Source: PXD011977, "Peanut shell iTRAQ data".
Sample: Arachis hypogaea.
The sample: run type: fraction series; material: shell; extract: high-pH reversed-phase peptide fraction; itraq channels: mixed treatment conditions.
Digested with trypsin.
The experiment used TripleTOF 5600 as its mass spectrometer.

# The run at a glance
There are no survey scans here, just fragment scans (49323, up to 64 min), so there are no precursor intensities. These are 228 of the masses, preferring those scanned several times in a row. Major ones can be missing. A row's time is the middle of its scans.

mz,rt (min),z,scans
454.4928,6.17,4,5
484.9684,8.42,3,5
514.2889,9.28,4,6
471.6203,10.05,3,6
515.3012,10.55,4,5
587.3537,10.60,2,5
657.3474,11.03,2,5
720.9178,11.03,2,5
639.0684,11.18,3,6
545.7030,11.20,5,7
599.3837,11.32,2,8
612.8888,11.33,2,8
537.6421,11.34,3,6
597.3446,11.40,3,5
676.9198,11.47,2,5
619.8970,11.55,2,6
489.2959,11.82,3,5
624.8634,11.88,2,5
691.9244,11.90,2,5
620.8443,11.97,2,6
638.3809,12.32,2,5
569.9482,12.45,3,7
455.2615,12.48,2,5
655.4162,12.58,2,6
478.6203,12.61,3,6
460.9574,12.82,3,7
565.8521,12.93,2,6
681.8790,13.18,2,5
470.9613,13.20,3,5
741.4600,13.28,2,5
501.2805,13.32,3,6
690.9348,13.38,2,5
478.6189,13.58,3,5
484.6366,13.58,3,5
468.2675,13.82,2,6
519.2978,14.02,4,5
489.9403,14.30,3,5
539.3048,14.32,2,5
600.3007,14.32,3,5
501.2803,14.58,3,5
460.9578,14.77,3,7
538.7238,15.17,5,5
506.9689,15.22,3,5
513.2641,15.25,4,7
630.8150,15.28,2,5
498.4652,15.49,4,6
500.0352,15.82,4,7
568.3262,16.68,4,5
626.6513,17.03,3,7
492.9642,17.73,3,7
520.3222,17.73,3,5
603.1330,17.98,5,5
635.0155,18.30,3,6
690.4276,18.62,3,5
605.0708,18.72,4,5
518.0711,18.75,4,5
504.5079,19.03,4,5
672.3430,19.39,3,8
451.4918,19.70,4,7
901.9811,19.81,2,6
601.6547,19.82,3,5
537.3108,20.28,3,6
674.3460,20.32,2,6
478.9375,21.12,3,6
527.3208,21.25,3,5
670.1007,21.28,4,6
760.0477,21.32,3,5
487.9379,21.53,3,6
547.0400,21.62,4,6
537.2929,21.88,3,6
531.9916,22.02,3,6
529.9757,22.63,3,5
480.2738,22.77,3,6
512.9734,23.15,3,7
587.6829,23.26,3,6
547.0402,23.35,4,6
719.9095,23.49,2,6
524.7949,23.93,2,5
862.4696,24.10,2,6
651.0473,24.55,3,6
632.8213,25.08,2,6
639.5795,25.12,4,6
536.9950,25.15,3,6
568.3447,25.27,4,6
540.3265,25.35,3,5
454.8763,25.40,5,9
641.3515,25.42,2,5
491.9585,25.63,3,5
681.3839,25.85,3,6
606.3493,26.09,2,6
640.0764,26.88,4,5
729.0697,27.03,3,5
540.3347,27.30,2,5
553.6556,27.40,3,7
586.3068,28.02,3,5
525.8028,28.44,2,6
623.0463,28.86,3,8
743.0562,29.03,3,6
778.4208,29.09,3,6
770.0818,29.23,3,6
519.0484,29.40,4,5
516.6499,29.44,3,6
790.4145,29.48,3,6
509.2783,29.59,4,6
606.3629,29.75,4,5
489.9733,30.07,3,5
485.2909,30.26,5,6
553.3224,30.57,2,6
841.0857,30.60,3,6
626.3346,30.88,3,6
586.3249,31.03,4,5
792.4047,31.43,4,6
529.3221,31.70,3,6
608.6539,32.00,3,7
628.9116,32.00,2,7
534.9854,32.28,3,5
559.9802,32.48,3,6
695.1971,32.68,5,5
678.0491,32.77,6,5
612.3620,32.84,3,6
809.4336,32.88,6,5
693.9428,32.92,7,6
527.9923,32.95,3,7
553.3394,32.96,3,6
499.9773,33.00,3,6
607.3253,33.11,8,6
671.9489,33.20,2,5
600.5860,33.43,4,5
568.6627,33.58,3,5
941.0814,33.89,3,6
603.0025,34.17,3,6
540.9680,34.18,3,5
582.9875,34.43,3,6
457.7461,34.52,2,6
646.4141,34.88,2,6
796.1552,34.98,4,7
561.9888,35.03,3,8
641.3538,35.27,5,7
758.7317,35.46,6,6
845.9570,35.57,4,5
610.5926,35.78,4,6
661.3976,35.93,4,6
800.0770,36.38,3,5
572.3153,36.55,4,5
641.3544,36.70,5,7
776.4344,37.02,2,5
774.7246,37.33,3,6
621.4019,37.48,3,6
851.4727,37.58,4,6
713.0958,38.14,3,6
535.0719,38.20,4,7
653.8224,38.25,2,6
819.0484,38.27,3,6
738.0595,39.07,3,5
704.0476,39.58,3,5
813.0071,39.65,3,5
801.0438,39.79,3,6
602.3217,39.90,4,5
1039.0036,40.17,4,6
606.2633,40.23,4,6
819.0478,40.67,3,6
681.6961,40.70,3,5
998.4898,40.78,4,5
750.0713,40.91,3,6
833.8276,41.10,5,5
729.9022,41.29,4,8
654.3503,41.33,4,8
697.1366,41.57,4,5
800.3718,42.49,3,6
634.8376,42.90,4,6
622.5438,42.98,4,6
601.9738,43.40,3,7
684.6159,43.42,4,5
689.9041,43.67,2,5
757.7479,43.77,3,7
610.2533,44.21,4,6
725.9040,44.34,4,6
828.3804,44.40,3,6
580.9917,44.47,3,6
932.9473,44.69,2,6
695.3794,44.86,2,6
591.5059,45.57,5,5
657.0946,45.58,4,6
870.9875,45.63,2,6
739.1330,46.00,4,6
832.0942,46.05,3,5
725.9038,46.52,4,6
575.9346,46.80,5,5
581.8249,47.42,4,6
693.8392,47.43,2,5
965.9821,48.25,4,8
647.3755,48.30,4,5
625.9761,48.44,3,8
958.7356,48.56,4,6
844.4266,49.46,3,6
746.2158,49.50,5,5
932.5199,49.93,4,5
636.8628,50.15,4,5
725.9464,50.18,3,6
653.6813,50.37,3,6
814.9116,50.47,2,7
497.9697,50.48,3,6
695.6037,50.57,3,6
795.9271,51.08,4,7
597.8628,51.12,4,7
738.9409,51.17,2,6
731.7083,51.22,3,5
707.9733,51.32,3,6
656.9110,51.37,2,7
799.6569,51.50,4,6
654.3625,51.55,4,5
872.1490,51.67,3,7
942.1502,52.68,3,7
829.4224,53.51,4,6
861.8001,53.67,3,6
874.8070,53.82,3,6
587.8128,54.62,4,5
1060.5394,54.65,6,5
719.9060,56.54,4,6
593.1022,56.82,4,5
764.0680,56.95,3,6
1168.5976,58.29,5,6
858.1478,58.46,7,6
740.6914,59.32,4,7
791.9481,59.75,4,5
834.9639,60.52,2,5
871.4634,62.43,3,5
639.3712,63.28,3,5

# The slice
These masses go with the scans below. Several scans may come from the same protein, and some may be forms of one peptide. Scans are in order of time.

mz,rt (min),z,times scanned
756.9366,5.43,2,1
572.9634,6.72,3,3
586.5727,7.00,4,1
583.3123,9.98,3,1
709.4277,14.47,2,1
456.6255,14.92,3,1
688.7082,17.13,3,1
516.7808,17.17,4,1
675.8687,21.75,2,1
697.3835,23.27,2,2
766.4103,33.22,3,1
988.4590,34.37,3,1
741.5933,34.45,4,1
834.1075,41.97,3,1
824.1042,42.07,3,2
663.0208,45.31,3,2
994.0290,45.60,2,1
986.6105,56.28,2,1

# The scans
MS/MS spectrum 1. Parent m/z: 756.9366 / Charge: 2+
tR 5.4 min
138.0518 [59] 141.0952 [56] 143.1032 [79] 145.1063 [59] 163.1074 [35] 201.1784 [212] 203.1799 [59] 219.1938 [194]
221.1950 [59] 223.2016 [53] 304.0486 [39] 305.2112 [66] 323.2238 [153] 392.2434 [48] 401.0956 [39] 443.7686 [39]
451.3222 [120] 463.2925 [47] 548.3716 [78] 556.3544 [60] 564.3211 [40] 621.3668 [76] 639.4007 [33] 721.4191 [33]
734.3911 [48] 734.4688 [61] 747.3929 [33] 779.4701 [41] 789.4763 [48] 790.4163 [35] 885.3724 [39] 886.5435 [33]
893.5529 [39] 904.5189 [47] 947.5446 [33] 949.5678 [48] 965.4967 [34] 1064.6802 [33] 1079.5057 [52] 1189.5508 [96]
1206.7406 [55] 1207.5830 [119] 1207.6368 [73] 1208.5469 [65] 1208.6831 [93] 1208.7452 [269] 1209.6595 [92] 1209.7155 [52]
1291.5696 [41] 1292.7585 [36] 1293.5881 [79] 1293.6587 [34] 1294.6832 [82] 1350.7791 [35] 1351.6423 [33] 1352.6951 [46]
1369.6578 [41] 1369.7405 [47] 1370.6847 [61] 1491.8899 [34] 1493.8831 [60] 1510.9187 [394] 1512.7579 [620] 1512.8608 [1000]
Proposed peptides: unknown

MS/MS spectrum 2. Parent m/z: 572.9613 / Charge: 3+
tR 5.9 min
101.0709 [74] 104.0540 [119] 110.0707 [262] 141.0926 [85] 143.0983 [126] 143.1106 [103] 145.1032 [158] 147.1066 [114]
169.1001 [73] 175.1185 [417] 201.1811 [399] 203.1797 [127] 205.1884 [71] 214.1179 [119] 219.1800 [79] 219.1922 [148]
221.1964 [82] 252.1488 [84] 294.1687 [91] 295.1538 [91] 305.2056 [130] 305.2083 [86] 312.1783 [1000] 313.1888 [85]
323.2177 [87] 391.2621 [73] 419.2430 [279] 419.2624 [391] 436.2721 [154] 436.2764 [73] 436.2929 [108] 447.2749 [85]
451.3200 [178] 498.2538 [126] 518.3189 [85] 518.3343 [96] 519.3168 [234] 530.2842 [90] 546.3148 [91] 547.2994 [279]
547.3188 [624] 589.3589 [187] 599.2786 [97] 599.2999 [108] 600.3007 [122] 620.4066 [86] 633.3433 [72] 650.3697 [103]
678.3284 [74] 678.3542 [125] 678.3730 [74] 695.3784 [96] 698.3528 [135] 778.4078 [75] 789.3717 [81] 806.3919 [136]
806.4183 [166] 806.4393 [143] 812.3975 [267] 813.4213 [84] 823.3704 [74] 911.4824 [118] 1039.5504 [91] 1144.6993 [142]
Proposed peptides: {"[iTRAQ8plex]-NQMQVNVTADHR": "99%"}
From: Dihydrolipoamide acetyltransferase component of pyruvate dehydrogenase complex (Ahy_B09g099147, A0A444XTX5)
Fragment matches:
312.1783	y2
547.3188	b2
175.1185	y1
419.2624	b1
812.3975	y7
110.0707	Imm-H
519.3168	a2
806.4183	b4
698.3528	y6
678.3542	b3
214.1179	int. VN
104.0540	Imm-M
911.4824	y8
599.2999	y5
650.3697	a3
294.1687	y2-H2O
295.1538	y2-NH3
530.2842	b2-NH3
313.1888	int. VNV
789.3717	b4-NH3
101.0709	Imm-Q
391.2621	a1

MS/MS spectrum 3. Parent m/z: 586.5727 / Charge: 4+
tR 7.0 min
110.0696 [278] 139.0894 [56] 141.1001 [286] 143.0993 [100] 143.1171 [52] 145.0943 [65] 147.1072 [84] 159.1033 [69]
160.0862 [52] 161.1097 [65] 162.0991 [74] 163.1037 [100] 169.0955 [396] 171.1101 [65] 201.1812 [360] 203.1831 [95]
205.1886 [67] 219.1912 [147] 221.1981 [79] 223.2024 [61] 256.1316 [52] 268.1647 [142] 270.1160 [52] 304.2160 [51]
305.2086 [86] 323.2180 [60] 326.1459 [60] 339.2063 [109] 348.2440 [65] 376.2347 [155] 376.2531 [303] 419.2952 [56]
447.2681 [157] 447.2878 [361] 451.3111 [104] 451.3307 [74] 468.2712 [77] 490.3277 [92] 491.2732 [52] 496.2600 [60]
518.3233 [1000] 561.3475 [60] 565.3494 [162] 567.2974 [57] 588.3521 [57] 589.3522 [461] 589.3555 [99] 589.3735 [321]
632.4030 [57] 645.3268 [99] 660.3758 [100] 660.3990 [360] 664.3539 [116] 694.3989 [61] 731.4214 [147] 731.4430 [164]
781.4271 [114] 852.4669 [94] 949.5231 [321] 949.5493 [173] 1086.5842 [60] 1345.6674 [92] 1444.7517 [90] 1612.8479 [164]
Proposed peptides: {"[iTRAQ8plex]-AAAAAAPAVASTHPASEGGK[iTRAQ8plex]": "99%"}
From: Dihydrolipoamide acetyltransferase component of pyruvate dehydrogenase complex (Ahy_B09g099147, A0A444XTX5)
Fragment matches:
518.3233	b3
169.0955	int. AP
447.2878	b2
660.3990	b5
949.5231	y7
376.2531	b1
141.1001	int. AP-CO
110.0696	Imm-H
731.4430	b6
1612.8479	y14
268.1647	int. PAV
664.3539	y11-H2O++
781.4271	y5
451.3111	y1
589.3555	b4
852.4669	y6
490.3277	a3
1444.7517	y12
305.2086	whole tag
171.1101	int. AV
694.3989	y4
1086.5842	y8
326.1459	int. STH
632.4030	a5
419.2952	a2
143.1171	int. AV-CO

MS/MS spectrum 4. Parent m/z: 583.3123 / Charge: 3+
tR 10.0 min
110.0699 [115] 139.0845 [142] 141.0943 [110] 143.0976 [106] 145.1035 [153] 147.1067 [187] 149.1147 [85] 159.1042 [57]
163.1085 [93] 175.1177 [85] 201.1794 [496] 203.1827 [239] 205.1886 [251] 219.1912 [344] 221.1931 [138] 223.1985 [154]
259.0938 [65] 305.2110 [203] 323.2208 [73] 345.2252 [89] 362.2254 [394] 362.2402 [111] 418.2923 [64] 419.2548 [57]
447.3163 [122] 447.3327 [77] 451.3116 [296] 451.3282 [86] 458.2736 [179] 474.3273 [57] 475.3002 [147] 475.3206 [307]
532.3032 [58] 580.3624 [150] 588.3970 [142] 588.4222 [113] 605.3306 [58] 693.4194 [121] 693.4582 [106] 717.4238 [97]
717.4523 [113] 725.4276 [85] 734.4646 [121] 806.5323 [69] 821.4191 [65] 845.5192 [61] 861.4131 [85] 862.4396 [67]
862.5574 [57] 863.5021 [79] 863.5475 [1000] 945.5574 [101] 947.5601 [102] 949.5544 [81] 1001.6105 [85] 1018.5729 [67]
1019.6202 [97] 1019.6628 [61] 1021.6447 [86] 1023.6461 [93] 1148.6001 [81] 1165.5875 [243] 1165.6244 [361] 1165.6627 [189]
Proposed peptides: {"[iTRAQ8plex]-SGSSTPDSPGIPSVR": "70%"}
From: Uncharacterized protein (Ahy_A07g037265, A0A445CI97), if the peptide is right
Fragment matches:
305.2110	whole tag
458.2736	y4
725.4276	y7
175.1177	y1
821.4191	b6
605.3306	b4-H2O

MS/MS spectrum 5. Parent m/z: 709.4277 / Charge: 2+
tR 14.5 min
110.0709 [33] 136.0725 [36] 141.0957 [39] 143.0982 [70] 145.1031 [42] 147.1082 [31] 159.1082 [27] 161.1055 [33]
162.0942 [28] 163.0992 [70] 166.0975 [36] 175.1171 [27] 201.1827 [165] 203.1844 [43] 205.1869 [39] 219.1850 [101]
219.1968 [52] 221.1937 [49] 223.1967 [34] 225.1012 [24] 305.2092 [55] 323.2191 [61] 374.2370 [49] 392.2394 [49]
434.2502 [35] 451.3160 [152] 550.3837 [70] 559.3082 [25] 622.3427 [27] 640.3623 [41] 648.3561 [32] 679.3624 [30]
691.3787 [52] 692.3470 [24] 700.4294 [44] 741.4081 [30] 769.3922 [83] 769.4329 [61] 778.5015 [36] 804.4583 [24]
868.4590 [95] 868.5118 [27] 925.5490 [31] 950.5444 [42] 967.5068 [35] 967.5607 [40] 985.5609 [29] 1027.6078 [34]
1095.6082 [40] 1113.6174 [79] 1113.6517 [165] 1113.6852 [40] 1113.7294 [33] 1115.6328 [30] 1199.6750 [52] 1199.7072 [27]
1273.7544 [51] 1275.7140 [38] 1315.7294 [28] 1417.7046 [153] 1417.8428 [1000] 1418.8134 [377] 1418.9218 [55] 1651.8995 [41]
Proposed peptides: {"[iTRAQ8plex]-STFEVVK[iTRAQ8plex]": "90%"}
From: Uncharacterized protein (Ahy_B06g085859, A0A444YVZ1)
Fragment matches:
1417.8428	precursor
451.3160	y1
868.4590	b5
769.3922	b4
550.3837	y2
305.2092	whole tag
392.2394	b1
700.4294	precursor-H2O++
640.3623	b3
778.5015	y4
925.5490	y5
622.3427	b3-H2O

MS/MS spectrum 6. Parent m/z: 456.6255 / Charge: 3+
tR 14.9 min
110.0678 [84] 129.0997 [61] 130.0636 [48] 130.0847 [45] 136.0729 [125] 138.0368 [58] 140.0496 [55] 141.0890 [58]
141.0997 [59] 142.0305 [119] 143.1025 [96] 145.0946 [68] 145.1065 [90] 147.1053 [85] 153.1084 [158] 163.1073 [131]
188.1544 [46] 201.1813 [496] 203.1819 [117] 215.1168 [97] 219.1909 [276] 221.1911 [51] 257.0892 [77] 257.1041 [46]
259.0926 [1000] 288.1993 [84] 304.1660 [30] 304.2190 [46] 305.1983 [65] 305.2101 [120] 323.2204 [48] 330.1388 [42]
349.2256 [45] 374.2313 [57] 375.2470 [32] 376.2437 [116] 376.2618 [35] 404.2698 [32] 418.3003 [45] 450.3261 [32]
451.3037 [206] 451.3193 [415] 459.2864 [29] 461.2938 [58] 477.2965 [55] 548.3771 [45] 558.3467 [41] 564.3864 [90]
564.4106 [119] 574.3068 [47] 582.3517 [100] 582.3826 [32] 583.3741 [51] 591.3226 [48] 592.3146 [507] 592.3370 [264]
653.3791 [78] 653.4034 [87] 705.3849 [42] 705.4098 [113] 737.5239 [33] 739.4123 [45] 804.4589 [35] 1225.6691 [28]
Proposed peptides: {"[iTRAQ8plex]-ATDIVIK[iTRAQ8plex]": "85%"}
From: Isocitrate dehydrogenase [NADP] (Ahy_A07g036106, A0A445CF97)
Fragment matches:
592.3146	b3
451.3193	y1
305.2101	whole tag
564.4106	y2
376.2437	b1
705.4098	b4
477.2965	b2
574.3068	b3-H2O
459.2864	b2-H2O

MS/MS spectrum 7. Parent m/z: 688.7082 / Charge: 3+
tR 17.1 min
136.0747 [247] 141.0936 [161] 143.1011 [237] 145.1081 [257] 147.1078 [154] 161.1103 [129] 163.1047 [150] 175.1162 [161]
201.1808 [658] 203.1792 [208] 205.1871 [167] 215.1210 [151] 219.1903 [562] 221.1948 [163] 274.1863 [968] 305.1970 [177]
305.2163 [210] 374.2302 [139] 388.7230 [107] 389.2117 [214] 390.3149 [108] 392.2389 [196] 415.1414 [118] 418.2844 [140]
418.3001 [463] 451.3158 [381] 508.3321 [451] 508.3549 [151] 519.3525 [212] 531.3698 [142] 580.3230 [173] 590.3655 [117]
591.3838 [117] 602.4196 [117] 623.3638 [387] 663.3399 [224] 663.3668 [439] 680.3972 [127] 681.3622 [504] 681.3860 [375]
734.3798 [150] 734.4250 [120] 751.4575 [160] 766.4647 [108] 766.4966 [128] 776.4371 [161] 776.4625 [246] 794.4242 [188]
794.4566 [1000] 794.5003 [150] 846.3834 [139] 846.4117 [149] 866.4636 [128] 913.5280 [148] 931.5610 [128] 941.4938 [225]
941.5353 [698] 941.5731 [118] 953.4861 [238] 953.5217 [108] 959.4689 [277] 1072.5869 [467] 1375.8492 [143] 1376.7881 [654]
Proposed peptides: {"[iTRAQ8plex]-STSTLFVASDQDGK[iTRAQ8plex]": "99%"}
From: DUF3700 domain-containing protein (Ahy_B01g055867, A0A445AXB7)
Fragment matches:
794.4566	b5
941.5353	b6
681.3622	b4
508.3321	y2
663.3668	b4-H2O
623.3638	y3
451.3158	y1
953.4861	y6
392.2389	b1
580.3230	b3
776.4371	b5-H2O
734.3798	y11-NH3++
913.5280	a6
866.4636	y5

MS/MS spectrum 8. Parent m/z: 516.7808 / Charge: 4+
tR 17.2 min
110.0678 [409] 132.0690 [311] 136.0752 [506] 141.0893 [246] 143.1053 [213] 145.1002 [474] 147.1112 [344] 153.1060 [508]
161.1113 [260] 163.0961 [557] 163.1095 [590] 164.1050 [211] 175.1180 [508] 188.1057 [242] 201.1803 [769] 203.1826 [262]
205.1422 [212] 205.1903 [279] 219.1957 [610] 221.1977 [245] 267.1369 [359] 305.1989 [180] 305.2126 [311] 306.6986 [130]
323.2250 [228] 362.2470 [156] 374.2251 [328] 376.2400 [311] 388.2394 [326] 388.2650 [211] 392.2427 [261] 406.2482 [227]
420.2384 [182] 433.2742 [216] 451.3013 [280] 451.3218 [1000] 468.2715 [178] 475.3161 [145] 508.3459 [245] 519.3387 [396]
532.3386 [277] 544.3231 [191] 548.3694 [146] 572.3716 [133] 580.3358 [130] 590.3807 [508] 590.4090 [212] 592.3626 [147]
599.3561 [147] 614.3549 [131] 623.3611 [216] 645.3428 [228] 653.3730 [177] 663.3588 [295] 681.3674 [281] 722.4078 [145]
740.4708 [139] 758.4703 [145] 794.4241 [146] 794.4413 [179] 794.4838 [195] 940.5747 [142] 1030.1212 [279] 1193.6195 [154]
Same neutral mass as scan 7, at another charge and at about the same time. Shared peaks include scan 7's b1, b3, b4, b5, y1 and y3.
Proposed peptides: {"[iTRAQ8plex]-STSTLFVASDQDGK[iTRAQ8plex]": "90%"}
From: DUF3700 domain-containing protein (Ahy_B01g055867, A0A445AXB7)
Fragment matches:
451.3218	y1
305.2126	whole tag
663.3588	b4-H2O
681.3674	b4
392.2427	b1
508.3459	y2
623.3611	y3
794.4413	b5
653.3730	a4
580.3358	b3

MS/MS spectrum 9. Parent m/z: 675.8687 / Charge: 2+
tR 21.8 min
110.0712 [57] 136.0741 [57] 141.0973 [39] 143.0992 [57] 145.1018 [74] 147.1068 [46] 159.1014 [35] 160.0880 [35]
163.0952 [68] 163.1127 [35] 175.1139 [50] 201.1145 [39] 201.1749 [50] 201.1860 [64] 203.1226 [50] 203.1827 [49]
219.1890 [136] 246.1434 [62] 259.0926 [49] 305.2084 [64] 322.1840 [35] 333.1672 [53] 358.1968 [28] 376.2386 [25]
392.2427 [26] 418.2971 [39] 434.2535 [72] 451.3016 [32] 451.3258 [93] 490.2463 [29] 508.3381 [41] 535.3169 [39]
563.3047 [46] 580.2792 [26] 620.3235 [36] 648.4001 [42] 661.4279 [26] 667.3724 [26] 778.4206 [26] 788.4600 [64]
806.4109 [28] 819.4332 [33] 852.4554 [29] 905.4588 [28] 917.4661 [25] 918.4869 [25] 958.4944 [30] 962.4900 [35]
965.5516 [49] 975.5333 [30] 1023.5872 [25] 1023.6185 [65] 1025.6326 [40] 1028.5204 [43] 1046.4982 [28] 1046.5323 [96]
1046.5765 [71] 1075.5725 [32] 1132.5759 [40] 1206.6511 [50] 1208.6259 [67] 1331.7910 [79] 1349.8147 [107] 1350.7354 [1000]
Proposed peptides: {"[iTRAQ8plex]-EEGWVGLTR": "90%"}
From: Protein MITOFERRINLIKE 1 (Ahy_A05g021873, A0A445CYS8)
Fragment matches:
1350.7354	precursor
434.2535	b1
563.3047	b2
620.3235	b3
962.4900	b6
1075.5725	b7
806.4109	b4
905.4588	b5
917.4661	y8

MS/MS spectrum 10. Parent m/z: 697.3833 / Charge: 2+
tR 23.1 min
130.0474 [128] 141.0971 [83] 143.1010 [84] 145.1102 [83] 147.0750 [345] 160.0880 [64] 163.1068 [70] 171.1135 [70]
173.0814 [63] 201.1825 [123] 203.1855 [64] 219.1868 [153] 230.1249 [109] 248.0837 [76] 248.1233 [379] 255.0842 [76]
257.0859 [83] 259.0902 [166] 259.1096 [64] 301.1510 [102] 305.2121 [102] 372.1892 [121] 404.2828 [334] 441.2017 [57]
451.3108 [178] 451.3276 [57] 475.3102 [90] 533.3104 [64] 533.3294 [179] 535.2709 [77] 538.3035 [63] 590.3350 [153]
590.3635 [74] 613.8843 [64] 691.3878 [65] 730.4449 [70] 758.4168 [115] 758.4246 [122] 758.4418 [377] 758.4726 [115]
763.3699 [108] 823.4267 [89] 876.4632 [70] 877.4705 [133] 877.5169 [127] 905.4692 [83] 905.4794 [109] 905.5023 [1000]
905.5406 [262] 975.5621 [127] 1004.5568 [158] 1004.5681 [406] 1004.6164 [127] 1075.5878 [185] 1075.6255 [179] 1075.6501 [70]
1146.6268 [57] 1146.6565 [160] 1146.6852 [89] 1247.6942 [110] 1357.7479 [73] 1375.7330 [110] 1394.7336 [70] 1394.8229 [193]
Proposed peptides: {"[iTRAQ8plex]-VEGPAFVAATQ": "99%"}
From: DUF3700 domain-containing protein (Ahy_B01g055867, A0A445AXB7)
Fragment matches:
905.5023	b6
1004.5681	b7
248.1233	y2
758.4418	b5
147.0750	y1
404.2828	b1
1075.6255	b8
533.3294	b2
1146.6565	b9
590.3350	b3
130.0474	y1-NH3
372.1892	y4-H2O
1247.6942	b10
301.1510	y3-H2O
305.2121	whole tag
171.1135	int. VA
730.4449	a5

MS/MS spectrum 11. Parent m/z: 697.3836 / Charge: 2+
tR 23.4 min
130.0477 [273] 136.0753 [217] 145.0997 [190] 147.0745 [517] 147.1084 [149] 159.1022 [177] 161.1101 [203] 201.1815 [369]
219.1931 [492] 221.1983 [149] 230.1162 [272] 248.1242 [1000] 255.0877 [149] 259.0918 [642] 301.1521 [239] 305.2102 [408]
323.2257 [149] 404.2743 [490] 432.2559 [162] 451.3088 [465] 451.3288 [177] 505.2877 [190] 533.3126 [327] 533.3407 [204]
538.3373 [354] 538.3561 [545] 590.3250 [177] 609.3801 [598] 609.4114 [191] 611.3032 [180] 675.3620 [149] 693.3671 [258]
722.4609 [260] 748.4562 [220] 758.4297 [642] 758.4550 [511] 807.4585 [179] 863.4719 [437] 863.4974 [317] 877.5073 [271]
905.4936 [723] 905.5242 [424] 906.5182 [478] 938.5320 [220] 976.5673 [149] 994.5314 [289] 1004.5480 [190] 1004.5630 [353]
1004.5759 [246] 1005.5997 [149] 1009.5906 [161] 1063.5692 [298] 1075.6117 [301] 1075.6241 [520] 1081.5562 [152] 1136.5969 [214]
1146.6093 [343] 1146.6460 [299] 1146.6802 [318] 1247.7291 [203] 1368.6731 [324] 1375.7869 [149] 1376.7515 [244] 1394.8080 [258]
The same precursor as scan 10 and at about the same time. Recurring here: that scan's b1, b5, b6, b7, b8, b9, y1 and y2.
Proposed peptides: {"[iTRAQ8plex]-VEGPAFVAATQ": "99%"}
From: DUF3700 domain-containing protein (Ahy_B01g055867, A0A445AXB7)
Fragment matches:
248.1242	y2
905.4936	b6
758.4297	b5
147.0745	y1
404.2743	b1
305.2102	whole tag
1075.6117	b8
1146.6460	b9
130.0477	y1-NH3
230.1162	y2-H2O
877.5073	a6
1004.5759	b7
301.1521	y3-H2O
976.5673	a7

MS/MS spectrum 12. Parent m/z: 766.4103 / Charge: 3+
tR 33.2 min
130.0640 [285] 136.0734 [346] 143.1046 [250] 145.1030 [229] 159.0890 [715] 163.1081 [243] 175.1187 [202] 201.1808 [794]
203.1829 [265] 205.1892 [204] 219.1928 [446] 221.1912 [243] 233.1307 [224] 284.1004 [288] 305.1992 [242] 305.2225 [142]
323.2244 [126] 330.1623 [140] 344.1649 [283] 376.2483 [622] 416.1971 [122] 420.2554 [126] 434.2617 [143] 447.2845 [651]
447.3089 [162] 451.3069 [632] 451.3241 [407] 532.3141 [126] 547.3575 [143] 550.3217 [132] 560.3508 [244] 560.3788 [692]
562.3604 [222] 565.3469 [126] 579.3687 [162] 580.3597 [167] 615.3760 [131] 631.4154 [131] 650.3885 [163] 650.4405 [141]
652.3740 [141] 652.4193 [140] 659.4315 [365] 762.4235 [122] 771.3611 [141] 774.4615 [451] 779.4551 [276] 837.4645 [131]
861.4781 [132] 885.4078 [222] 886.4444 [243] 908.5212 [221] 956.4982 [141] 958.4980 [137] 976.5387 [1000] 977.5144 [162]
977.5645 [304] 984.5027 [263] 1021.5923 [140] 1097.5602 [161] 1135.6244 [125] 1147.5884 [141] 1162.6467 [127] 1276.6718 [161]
Proposed peptides: {"[iTRAQ8plex]-AALVDSDWNIEEAQK[iTRAQ8plex]": "99%"}
From: Elongation factor Ts, mitochondrial (EFTS, A0A444YYV6)
Fragment matches:
976.5387	b7
159.0890	Imm-W
560.3788	b3
447.2845	b2
376.2483	b1
774.4615	b5
451.3241	y1
659.4315	b4
779.4551	y4
562.3604	y2-NH3
579.3687	y2
1276.6718	b9
1021.5923	y6
958.4980	b7-H2O
1135.6244	y7
762.4235	y4-NH3

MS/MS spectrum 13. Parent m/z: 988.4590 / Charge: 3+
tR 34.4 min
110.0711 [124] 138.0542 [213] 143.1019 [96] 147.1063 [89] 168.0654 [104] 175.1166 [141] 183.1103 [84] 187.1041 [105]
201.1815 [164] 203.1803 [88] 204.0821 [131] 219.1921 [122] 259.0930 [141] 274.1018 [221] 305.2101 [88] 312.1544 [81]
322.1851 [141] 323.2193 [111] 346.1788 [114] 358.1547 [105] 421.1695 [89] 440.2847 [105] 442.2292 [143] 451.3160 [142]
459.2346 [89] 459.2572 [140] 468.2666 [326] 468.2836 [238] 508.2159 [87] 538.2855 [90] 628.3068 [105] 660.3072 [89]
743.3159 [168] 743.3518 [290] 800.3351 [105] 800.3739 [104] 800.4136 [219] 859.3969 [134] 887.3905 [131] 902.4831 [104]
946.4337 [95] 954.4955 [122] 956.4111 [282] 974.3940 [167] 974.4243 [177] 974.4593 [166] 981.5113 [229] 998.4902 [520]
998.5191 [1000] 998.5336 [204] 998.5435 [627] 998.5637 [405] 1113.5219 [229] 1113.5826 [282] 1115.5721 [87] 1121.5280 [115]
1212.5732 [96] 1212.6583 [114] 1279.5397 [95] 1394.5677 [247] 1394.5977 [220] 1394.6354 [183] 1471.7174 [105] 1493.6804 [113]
Proposed peptides: {"[iTRAQ8plex]-YC[Carbamidomethyl]DGSSFTGDVEEVDPTNNLHFR": "99%"}
From: Pectin acetylesterase (Ahy_B10g100319, A0A444WW60)
Fragment matches:
998.5191	y8
956.4111	b6-H2O
468.2836	b1
1113.5219	y9
274.1018	int. TGD
1394.5977	b10
800.4136	y6
974.4243	b6
442.2292	y7-H2O++
175.1166	y1
322.1851	y2
859.3969	a5
887.3905	b5
110.0711	Imm-H
1493.6804	b11
440.2847	a1
628.3068	b2
1279.5397	b9
421.1695	int. FTGD
312.1544	int. VDP

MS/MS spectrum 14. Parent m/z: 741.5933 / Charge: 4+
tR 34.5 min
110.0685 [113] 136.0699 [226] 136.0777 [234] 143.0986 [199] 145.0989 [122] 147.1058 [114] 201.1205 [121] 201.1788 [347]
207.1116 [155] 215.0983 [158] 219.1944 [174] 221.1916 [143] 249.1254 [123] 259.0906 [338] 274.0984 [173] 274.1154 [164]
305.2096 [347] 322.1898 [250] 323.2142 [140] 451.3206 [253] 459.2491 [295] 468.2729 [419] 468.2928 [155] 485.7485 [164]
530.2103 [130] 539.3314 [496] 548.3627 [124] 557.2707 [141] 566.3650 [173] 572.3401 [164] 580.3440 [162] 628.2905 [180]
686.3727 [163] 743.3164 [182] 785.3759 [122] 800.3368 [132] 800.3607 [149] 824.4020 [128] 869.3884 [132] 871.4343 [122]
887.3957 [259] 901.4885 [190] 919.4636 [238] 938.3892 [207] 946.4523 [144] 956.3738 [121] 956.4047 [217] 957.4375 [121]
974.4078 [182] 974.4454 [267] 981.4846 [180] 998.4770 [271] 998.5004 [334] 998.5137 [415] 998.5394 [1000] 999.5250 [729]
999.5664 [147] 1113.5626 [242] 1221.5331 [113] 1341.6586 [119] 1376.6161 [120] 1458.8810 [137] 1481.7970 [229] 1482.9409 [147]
Same neutral mass as scan 13, at another charge and at about the same time. Shared peaks include that scan's b1, b5, b6, y2 and y8.
Proposed peptides: {"[iTRAQ8plex]-YC[Carbamidomethyl]DGSSFTGDVEEVDPTNNLHFR": "99%"}
From: Pectin acetylesterase (Ahy_B10g100319, A0A444WW60)
Fragment matches:
468.2729	b1
998.5137	y8
459.2491	y3
887.3957	b5
322.1898	y2
1113.5626	y9
136.0777	Imm-Y
956.4047	b6-H2O
974.4078	b6
981.4846	y8-NH3
572.3401	y4
686.3727	y5
800.3607	b4
557.2707	y9++
869.3884	b5-H2O
785.3759	y13++
1341.6586	y11
110.0685	Imm-H

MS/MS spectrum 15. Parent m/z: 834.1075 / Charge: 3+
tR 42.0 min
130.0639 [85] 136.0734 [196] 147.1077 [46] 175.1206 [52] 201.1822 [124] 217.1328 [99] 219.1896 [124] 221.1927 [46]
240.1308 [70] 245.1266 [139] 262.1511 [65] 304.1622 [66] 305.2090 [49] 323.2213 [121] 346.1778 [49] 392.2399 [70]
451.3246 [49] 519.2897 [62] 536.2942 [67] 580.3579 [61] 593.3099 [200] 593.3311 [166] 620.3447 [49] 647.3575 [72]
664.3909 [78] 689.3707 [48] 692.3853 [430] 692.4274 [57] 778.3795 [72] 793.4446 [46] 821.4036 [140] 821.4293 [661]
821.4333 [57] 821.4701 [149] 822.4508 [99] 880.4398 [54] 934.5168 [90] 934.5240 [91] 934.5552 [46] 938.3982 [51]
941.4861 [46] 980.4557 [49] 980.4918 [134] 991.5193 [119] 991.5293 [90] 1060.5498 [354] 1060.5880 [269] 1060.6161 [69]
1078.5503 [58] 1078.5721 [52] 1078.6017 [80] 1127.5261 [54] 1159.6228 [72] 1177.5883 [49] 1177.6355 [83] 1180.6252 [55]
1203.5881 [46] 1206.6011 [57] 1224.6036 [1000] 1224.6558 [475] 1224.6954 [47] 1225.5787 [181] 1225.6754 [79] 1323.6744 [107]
Proposed peptides: {"[iTRAQ8plex]-SGSGVELGSVVPFTTMQSAVSR": "99%"}
From: a variant or close relative of Dihydrolipoamide acetyltransferase component of pyruvate dehydrogenase complex (Ahy_B09g099147, A0A444XTX5)
Fragment matches:
1224.6036	y11
821.4293	b6
692.3853	b5
1060.5498	b9-H2O
593.3099	b4
245.1266	y2-NH3
980.4918	y9
1323.6744	y12
991.5293	b8
934.5168	b7
1177.6355	b10
664.3909	a5
778.3795	y7
1159.6228	b10-H2O
647.3575	y6
392.2399	b1
536.2942	b3
262.1511	y2
519.2897	y5
1206.6011	y11-H2O
175.1206	y1
1078.5721	b9
346.1778	int. PFT

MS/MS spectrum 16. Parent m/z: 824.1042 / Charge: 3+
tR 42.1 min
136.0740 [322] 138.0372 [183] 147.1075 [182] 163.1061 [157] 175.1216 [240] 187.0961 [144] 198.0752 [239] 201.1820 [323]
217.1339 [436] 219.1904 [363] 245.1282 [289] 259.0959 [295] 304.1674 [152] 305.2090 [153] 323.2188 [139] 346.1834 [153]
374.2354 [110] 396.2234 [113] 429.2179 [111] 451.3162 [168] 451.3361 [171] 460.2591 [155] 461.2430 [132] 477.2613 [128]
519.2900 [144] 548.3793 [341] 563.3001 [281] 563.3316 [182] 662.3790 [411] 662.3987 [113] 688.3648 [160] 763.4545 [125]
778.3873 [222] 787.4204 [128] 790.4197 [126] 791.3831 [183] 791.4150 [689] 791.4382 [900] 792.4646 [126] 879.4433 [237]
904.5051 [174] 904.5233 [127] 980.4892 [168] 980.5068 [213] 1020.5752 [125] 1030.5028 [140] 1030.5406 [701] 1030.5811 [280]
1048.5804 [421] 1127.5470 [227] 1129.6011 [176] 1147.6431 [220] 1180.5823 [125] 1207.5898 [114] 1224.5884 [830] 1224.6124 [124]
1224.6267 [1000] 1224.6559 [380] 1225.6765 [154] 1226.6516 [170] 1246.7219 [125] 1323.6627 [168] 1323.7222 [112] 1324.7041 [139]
Proposed peptides: {"[iTRAQ8plex]-SGGGVELGSVVPFTTMQSAVSR": "99%"}
From: Dihydrolipoamide acetyltransferase component of pyruvate dehydrogenase complex (Ahy_B09g099147, A0A444XTX5)
Fragment matches:
1030.5406	b9-H2O
791.4150	b6
662.3790	b5
245.1282	y2-NH3
563.3001	b4
175.1216	y1
879.4433	y8
1127.5470	y10
778.3873	y7
1147.6431	b10
1129.6011	b10-H2O
904.5051	b7
980.4892	y9
1323.6627	y12
519.2900	y5
1224.6124	y11
1207.5898	y11-NH3

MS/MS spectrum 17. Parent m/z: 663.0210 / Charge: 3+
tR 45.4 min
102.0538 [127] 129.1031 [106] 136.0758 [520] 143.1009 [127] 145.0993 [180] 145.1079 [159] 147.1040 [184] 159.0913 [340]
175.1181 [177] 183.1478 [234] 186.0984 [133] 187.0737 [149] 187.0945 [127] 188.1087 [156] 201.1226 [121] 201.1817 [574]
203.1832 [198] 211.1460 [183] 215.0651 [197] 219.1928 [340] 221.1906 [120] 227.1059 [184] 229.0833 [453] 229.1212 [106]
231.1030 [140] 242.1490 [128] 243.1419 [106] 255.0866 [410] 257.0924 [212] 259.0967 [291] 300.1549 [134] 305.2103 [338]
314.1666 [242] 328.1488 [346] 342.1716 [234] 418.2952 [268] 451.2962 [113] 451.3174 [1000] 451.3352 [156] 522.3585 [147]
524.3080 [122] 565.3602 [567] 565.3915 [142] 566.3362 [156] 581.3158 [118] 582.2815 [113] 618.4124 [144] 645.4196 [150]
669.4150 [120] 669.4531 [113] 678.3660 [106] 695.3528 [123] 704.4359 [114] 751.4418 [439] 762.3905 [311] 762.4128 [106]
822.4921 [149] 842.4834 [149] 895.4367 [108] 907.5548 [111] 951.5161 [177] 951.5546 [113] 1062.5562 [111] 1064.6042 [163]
Proposed peptides: {"[Acetyl]-GELQGGEPILEAWNK[iTRAQ8plex]": "99%"}
From: O-methyltransferase domain-containing protein (Ahy_B01g053539, A0A445ARY4)
Fragment matches:
451.3174	y1
565.3602	y2
229.0833	b2
751.4418	y3
159.0913	Imm-W
305.2103	whole tag
314.1666	a3
342.1716	b3
951.5161	y5
1064.6042	y6
822.4921	y4
102.0538	Imm-E
524.3080	int. PILEA

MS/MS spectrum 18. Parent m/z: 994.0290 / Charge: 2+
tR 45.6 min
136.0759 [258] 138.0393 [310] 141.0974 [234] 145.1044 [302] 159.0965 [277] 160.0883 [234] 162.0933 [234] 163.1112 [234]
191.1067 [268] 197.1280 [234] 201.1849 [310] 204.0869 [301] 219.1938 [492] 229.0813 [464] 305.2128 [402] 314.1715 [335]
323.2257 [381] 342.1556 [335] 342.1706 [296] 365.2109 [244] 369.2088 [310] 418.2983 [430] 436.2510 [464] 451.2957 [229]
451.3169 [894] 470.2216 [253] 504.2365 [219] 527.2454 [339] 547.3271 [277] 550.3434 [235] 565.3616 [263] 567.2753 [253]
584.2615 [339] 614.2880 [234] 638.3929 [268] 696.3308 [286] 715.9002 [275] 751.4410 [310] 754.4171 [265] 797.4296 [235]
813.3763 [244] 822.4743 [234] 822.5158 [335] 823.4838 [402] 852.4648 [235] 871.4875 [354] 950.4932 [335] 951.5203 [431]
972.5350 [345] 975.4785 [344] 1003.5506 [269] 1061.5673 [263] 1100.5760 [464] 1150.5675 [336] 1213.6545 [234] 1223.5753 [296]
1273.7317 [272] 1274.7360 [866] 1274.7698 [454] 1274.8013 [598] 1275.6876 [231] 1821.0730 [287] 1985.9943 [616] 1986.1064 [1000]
Same neutral mass as scan 17, in a different charge state and at about the same time. Shared peaks include that scan's b2, b3, y1, y2, y3, y4 and y5.
Proposed peptides: {"[Acetyl]-GELQGGEPILEAWNK[iTRAQ8plex]": "99%"}
From: O-methyltransferase domain-containing protein (Ahy_B01g053539, A0A445ARY4)
Fragment matches:
451.3169	y1
1274.7360	y8
229.0813	b2
951.5203	y5
305.2128	whole tag
871.4875	y13-NH3++
527.2454	b5
584.2615	b6
314.1715	a3
751.4410	y3
342.1706	b3
565.3616	y2
470.2216	b4
822.4743	y4

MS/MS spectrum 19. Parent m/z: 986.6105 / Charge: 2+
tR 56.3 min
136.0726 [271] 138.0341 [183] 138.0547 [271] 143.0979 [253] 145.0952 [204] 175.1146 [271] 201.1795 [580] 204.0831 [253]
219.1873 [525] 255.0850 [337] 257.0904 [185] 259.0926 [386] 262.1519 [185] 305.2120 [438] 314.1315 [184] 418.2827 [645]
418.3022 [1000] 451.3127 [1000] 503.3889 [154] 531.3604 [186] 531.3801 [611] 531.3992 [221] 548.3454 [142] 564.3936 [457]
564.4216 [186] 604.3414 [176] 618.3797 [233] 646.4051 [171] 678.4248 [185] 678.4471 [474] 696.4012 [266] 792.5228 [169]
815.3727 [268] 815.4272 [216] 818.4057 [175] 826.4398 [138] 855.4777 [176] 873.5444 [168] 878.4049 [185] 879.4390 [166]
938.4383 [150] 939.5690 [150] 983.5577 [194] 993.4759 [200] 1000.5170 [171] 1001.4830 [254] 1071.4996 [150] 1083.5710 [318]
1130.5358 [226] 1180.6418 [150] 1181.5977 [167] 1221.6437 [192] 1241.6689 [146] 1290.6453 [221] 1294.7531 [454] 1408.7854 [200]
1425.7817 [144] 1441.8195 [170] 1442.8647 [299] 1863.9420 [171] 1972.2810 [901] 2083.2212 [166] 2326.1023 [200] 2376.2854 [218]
Proposed peptides: {"[iTRAQ8plex]-LIFPYLELDIK[iTRAQ8plex]": "98%"}
From: Isocitrate dehydrogenase [NADP] (Ahy_A07g036106, A0A445CF97)
Fragment matches:
418.3022	b1
451.3127	y1
531.3801	b2
678.4471	b3
564.3936	y2
1294.7531	y8
305.2120	whole tag
1408.7854	b9
1441.8195	y9
792.5228	y4
503.3889	a2

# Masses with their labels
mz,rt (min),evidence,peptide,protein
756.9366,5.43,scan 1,unassigned,-
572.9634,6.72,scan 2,[iTRAQ8plex]-NQMQVNVTADHR,Dihydrolipoamide acetyltransferase component of pyruvate dehydrogenase complex (A0A444XTX5)
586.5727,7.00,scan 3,[iTRAQ8plex]-AAAAAAPAVASTHPASEGGK[iTRAQ8plex],Dihydrolipoamide acetyltransferase component of pyruvate dehydrogenase complex (A0A444XTX5)
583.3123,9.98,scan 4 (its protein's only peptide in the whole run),[iTRAQ8plex]-SGSSTPDSPGIPSVR (uncertain),"Uncharacterized protein (A0A445CI97), if the peptide is right (rests on one peptide)"
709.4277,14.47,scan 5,[iTRAQ8plex]-STFEVVK[iTRAQ8plex],Uncharacterized protein (A0A444YVZ1)
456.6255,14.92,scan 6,[iTRAQ8plex]-ATDIVIK[iTRAQ8plex],Isocitrate dehydrogenase [NADP] (A0A445CF97)
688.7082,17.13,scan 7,[iTRAQ8plex]-STSTLFVASDQDGK[iTRAQ8plex],DUF3700 domain-containing protein (A0A445AXB7)
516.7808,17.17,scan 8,[iTRAQ8plex]-STSTLFVASDQDGK[iTRAQ8plex],DUF3700 domain-containing protein (A0A445AXB7)
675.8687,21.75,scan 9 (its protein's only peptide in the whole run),[iTRAQ8plex]-EEGWVGLTR,Protein MITOFERRINLIKE 1 (A0A445CYS8) (rests on one peptide)
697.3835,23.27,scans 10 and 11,[iTRAQ8plex]-VEGPAFVAATQ,DUF3700 domain-containing protein (A0A445AXB7)
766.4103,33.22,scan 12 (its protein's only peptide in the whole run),[iTRAQ8plex]-AALVDSDWNIEEAQK[iTRAQ8plex],EFTS (rests on one peptide)
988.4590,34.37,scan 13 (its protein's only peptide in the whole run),[iTRAQ8plex]-YC[Carbamidomethyl]DGSSFTGDVEEVDPTNNLHFR,Pectin acetylesterase (A0A444WW60) (rests on one peptide)
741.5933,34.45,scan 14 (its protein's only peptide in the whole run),[iTRAQ8plex]-YC[Carbamidomethyl]DGSSFTGDVEEVDPTNNLHFR,Pectin acetylesterase (A0A444WW60) (rests on one peptide)
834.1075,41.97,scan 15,[iTRAQ8plex]-SGSGVELGSVVPFTTMQSAVSR,a variant or close relative of Dihydrolipoamide acetyltransferase component of pyruvate dehydrogenase complex (A0A444XTX5)
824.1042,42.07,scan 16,[iTRAQ8plex]-SGGGVELGSVVPFTTMQSAVSR,Dihydrolipoamide acetyltransferase component of pyruvate dehydrogenase complex (A0A444XTX5)
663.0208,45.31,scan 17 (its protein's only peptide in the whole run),[Acetyl]-GELQGGEPILEAWNK[iTRAQ8plex],O-methyltransferase domain-containing protein (A0A445ARY4) (rests on one peptide)
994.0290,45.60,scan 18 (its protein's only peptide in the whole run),[Acetyl]-GELQGGEPILEAWNK[iTRAQ8plex],O-methyltransferase domain-containing protein (A0A445ARY4) (rests on one peptide)
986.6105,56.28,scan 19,[iTRAQ8plex]-LIFPYLELDIK[iTRAQ8plex],Isocitrate dehydrogenase [NADP] (A0A445CF97)

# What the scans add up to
- Scans 2, 3, 15 and 16: 4 peptides of Dihydrolipoamide acetyltransferase component of pyruvate dehydrogenase complex (Ahy_B09g099147, A0A444XTX5) or of its close relatives.
- Scans 6 and 19: 2 peptides of Isocitrate dehydrogenase [NADP] (Ahy_A07g036106, A0A445CF97). These scans cover residues 32-42 and 143-149 of its 416 residues.
- Scans 7, 8, 10 and 11: 2 peptides of DUF3700 domain-containing protein (Ahy_B01g055867, A0A445AXB7). These scans cover residues 140-153 and 226-236 of its 236 residues.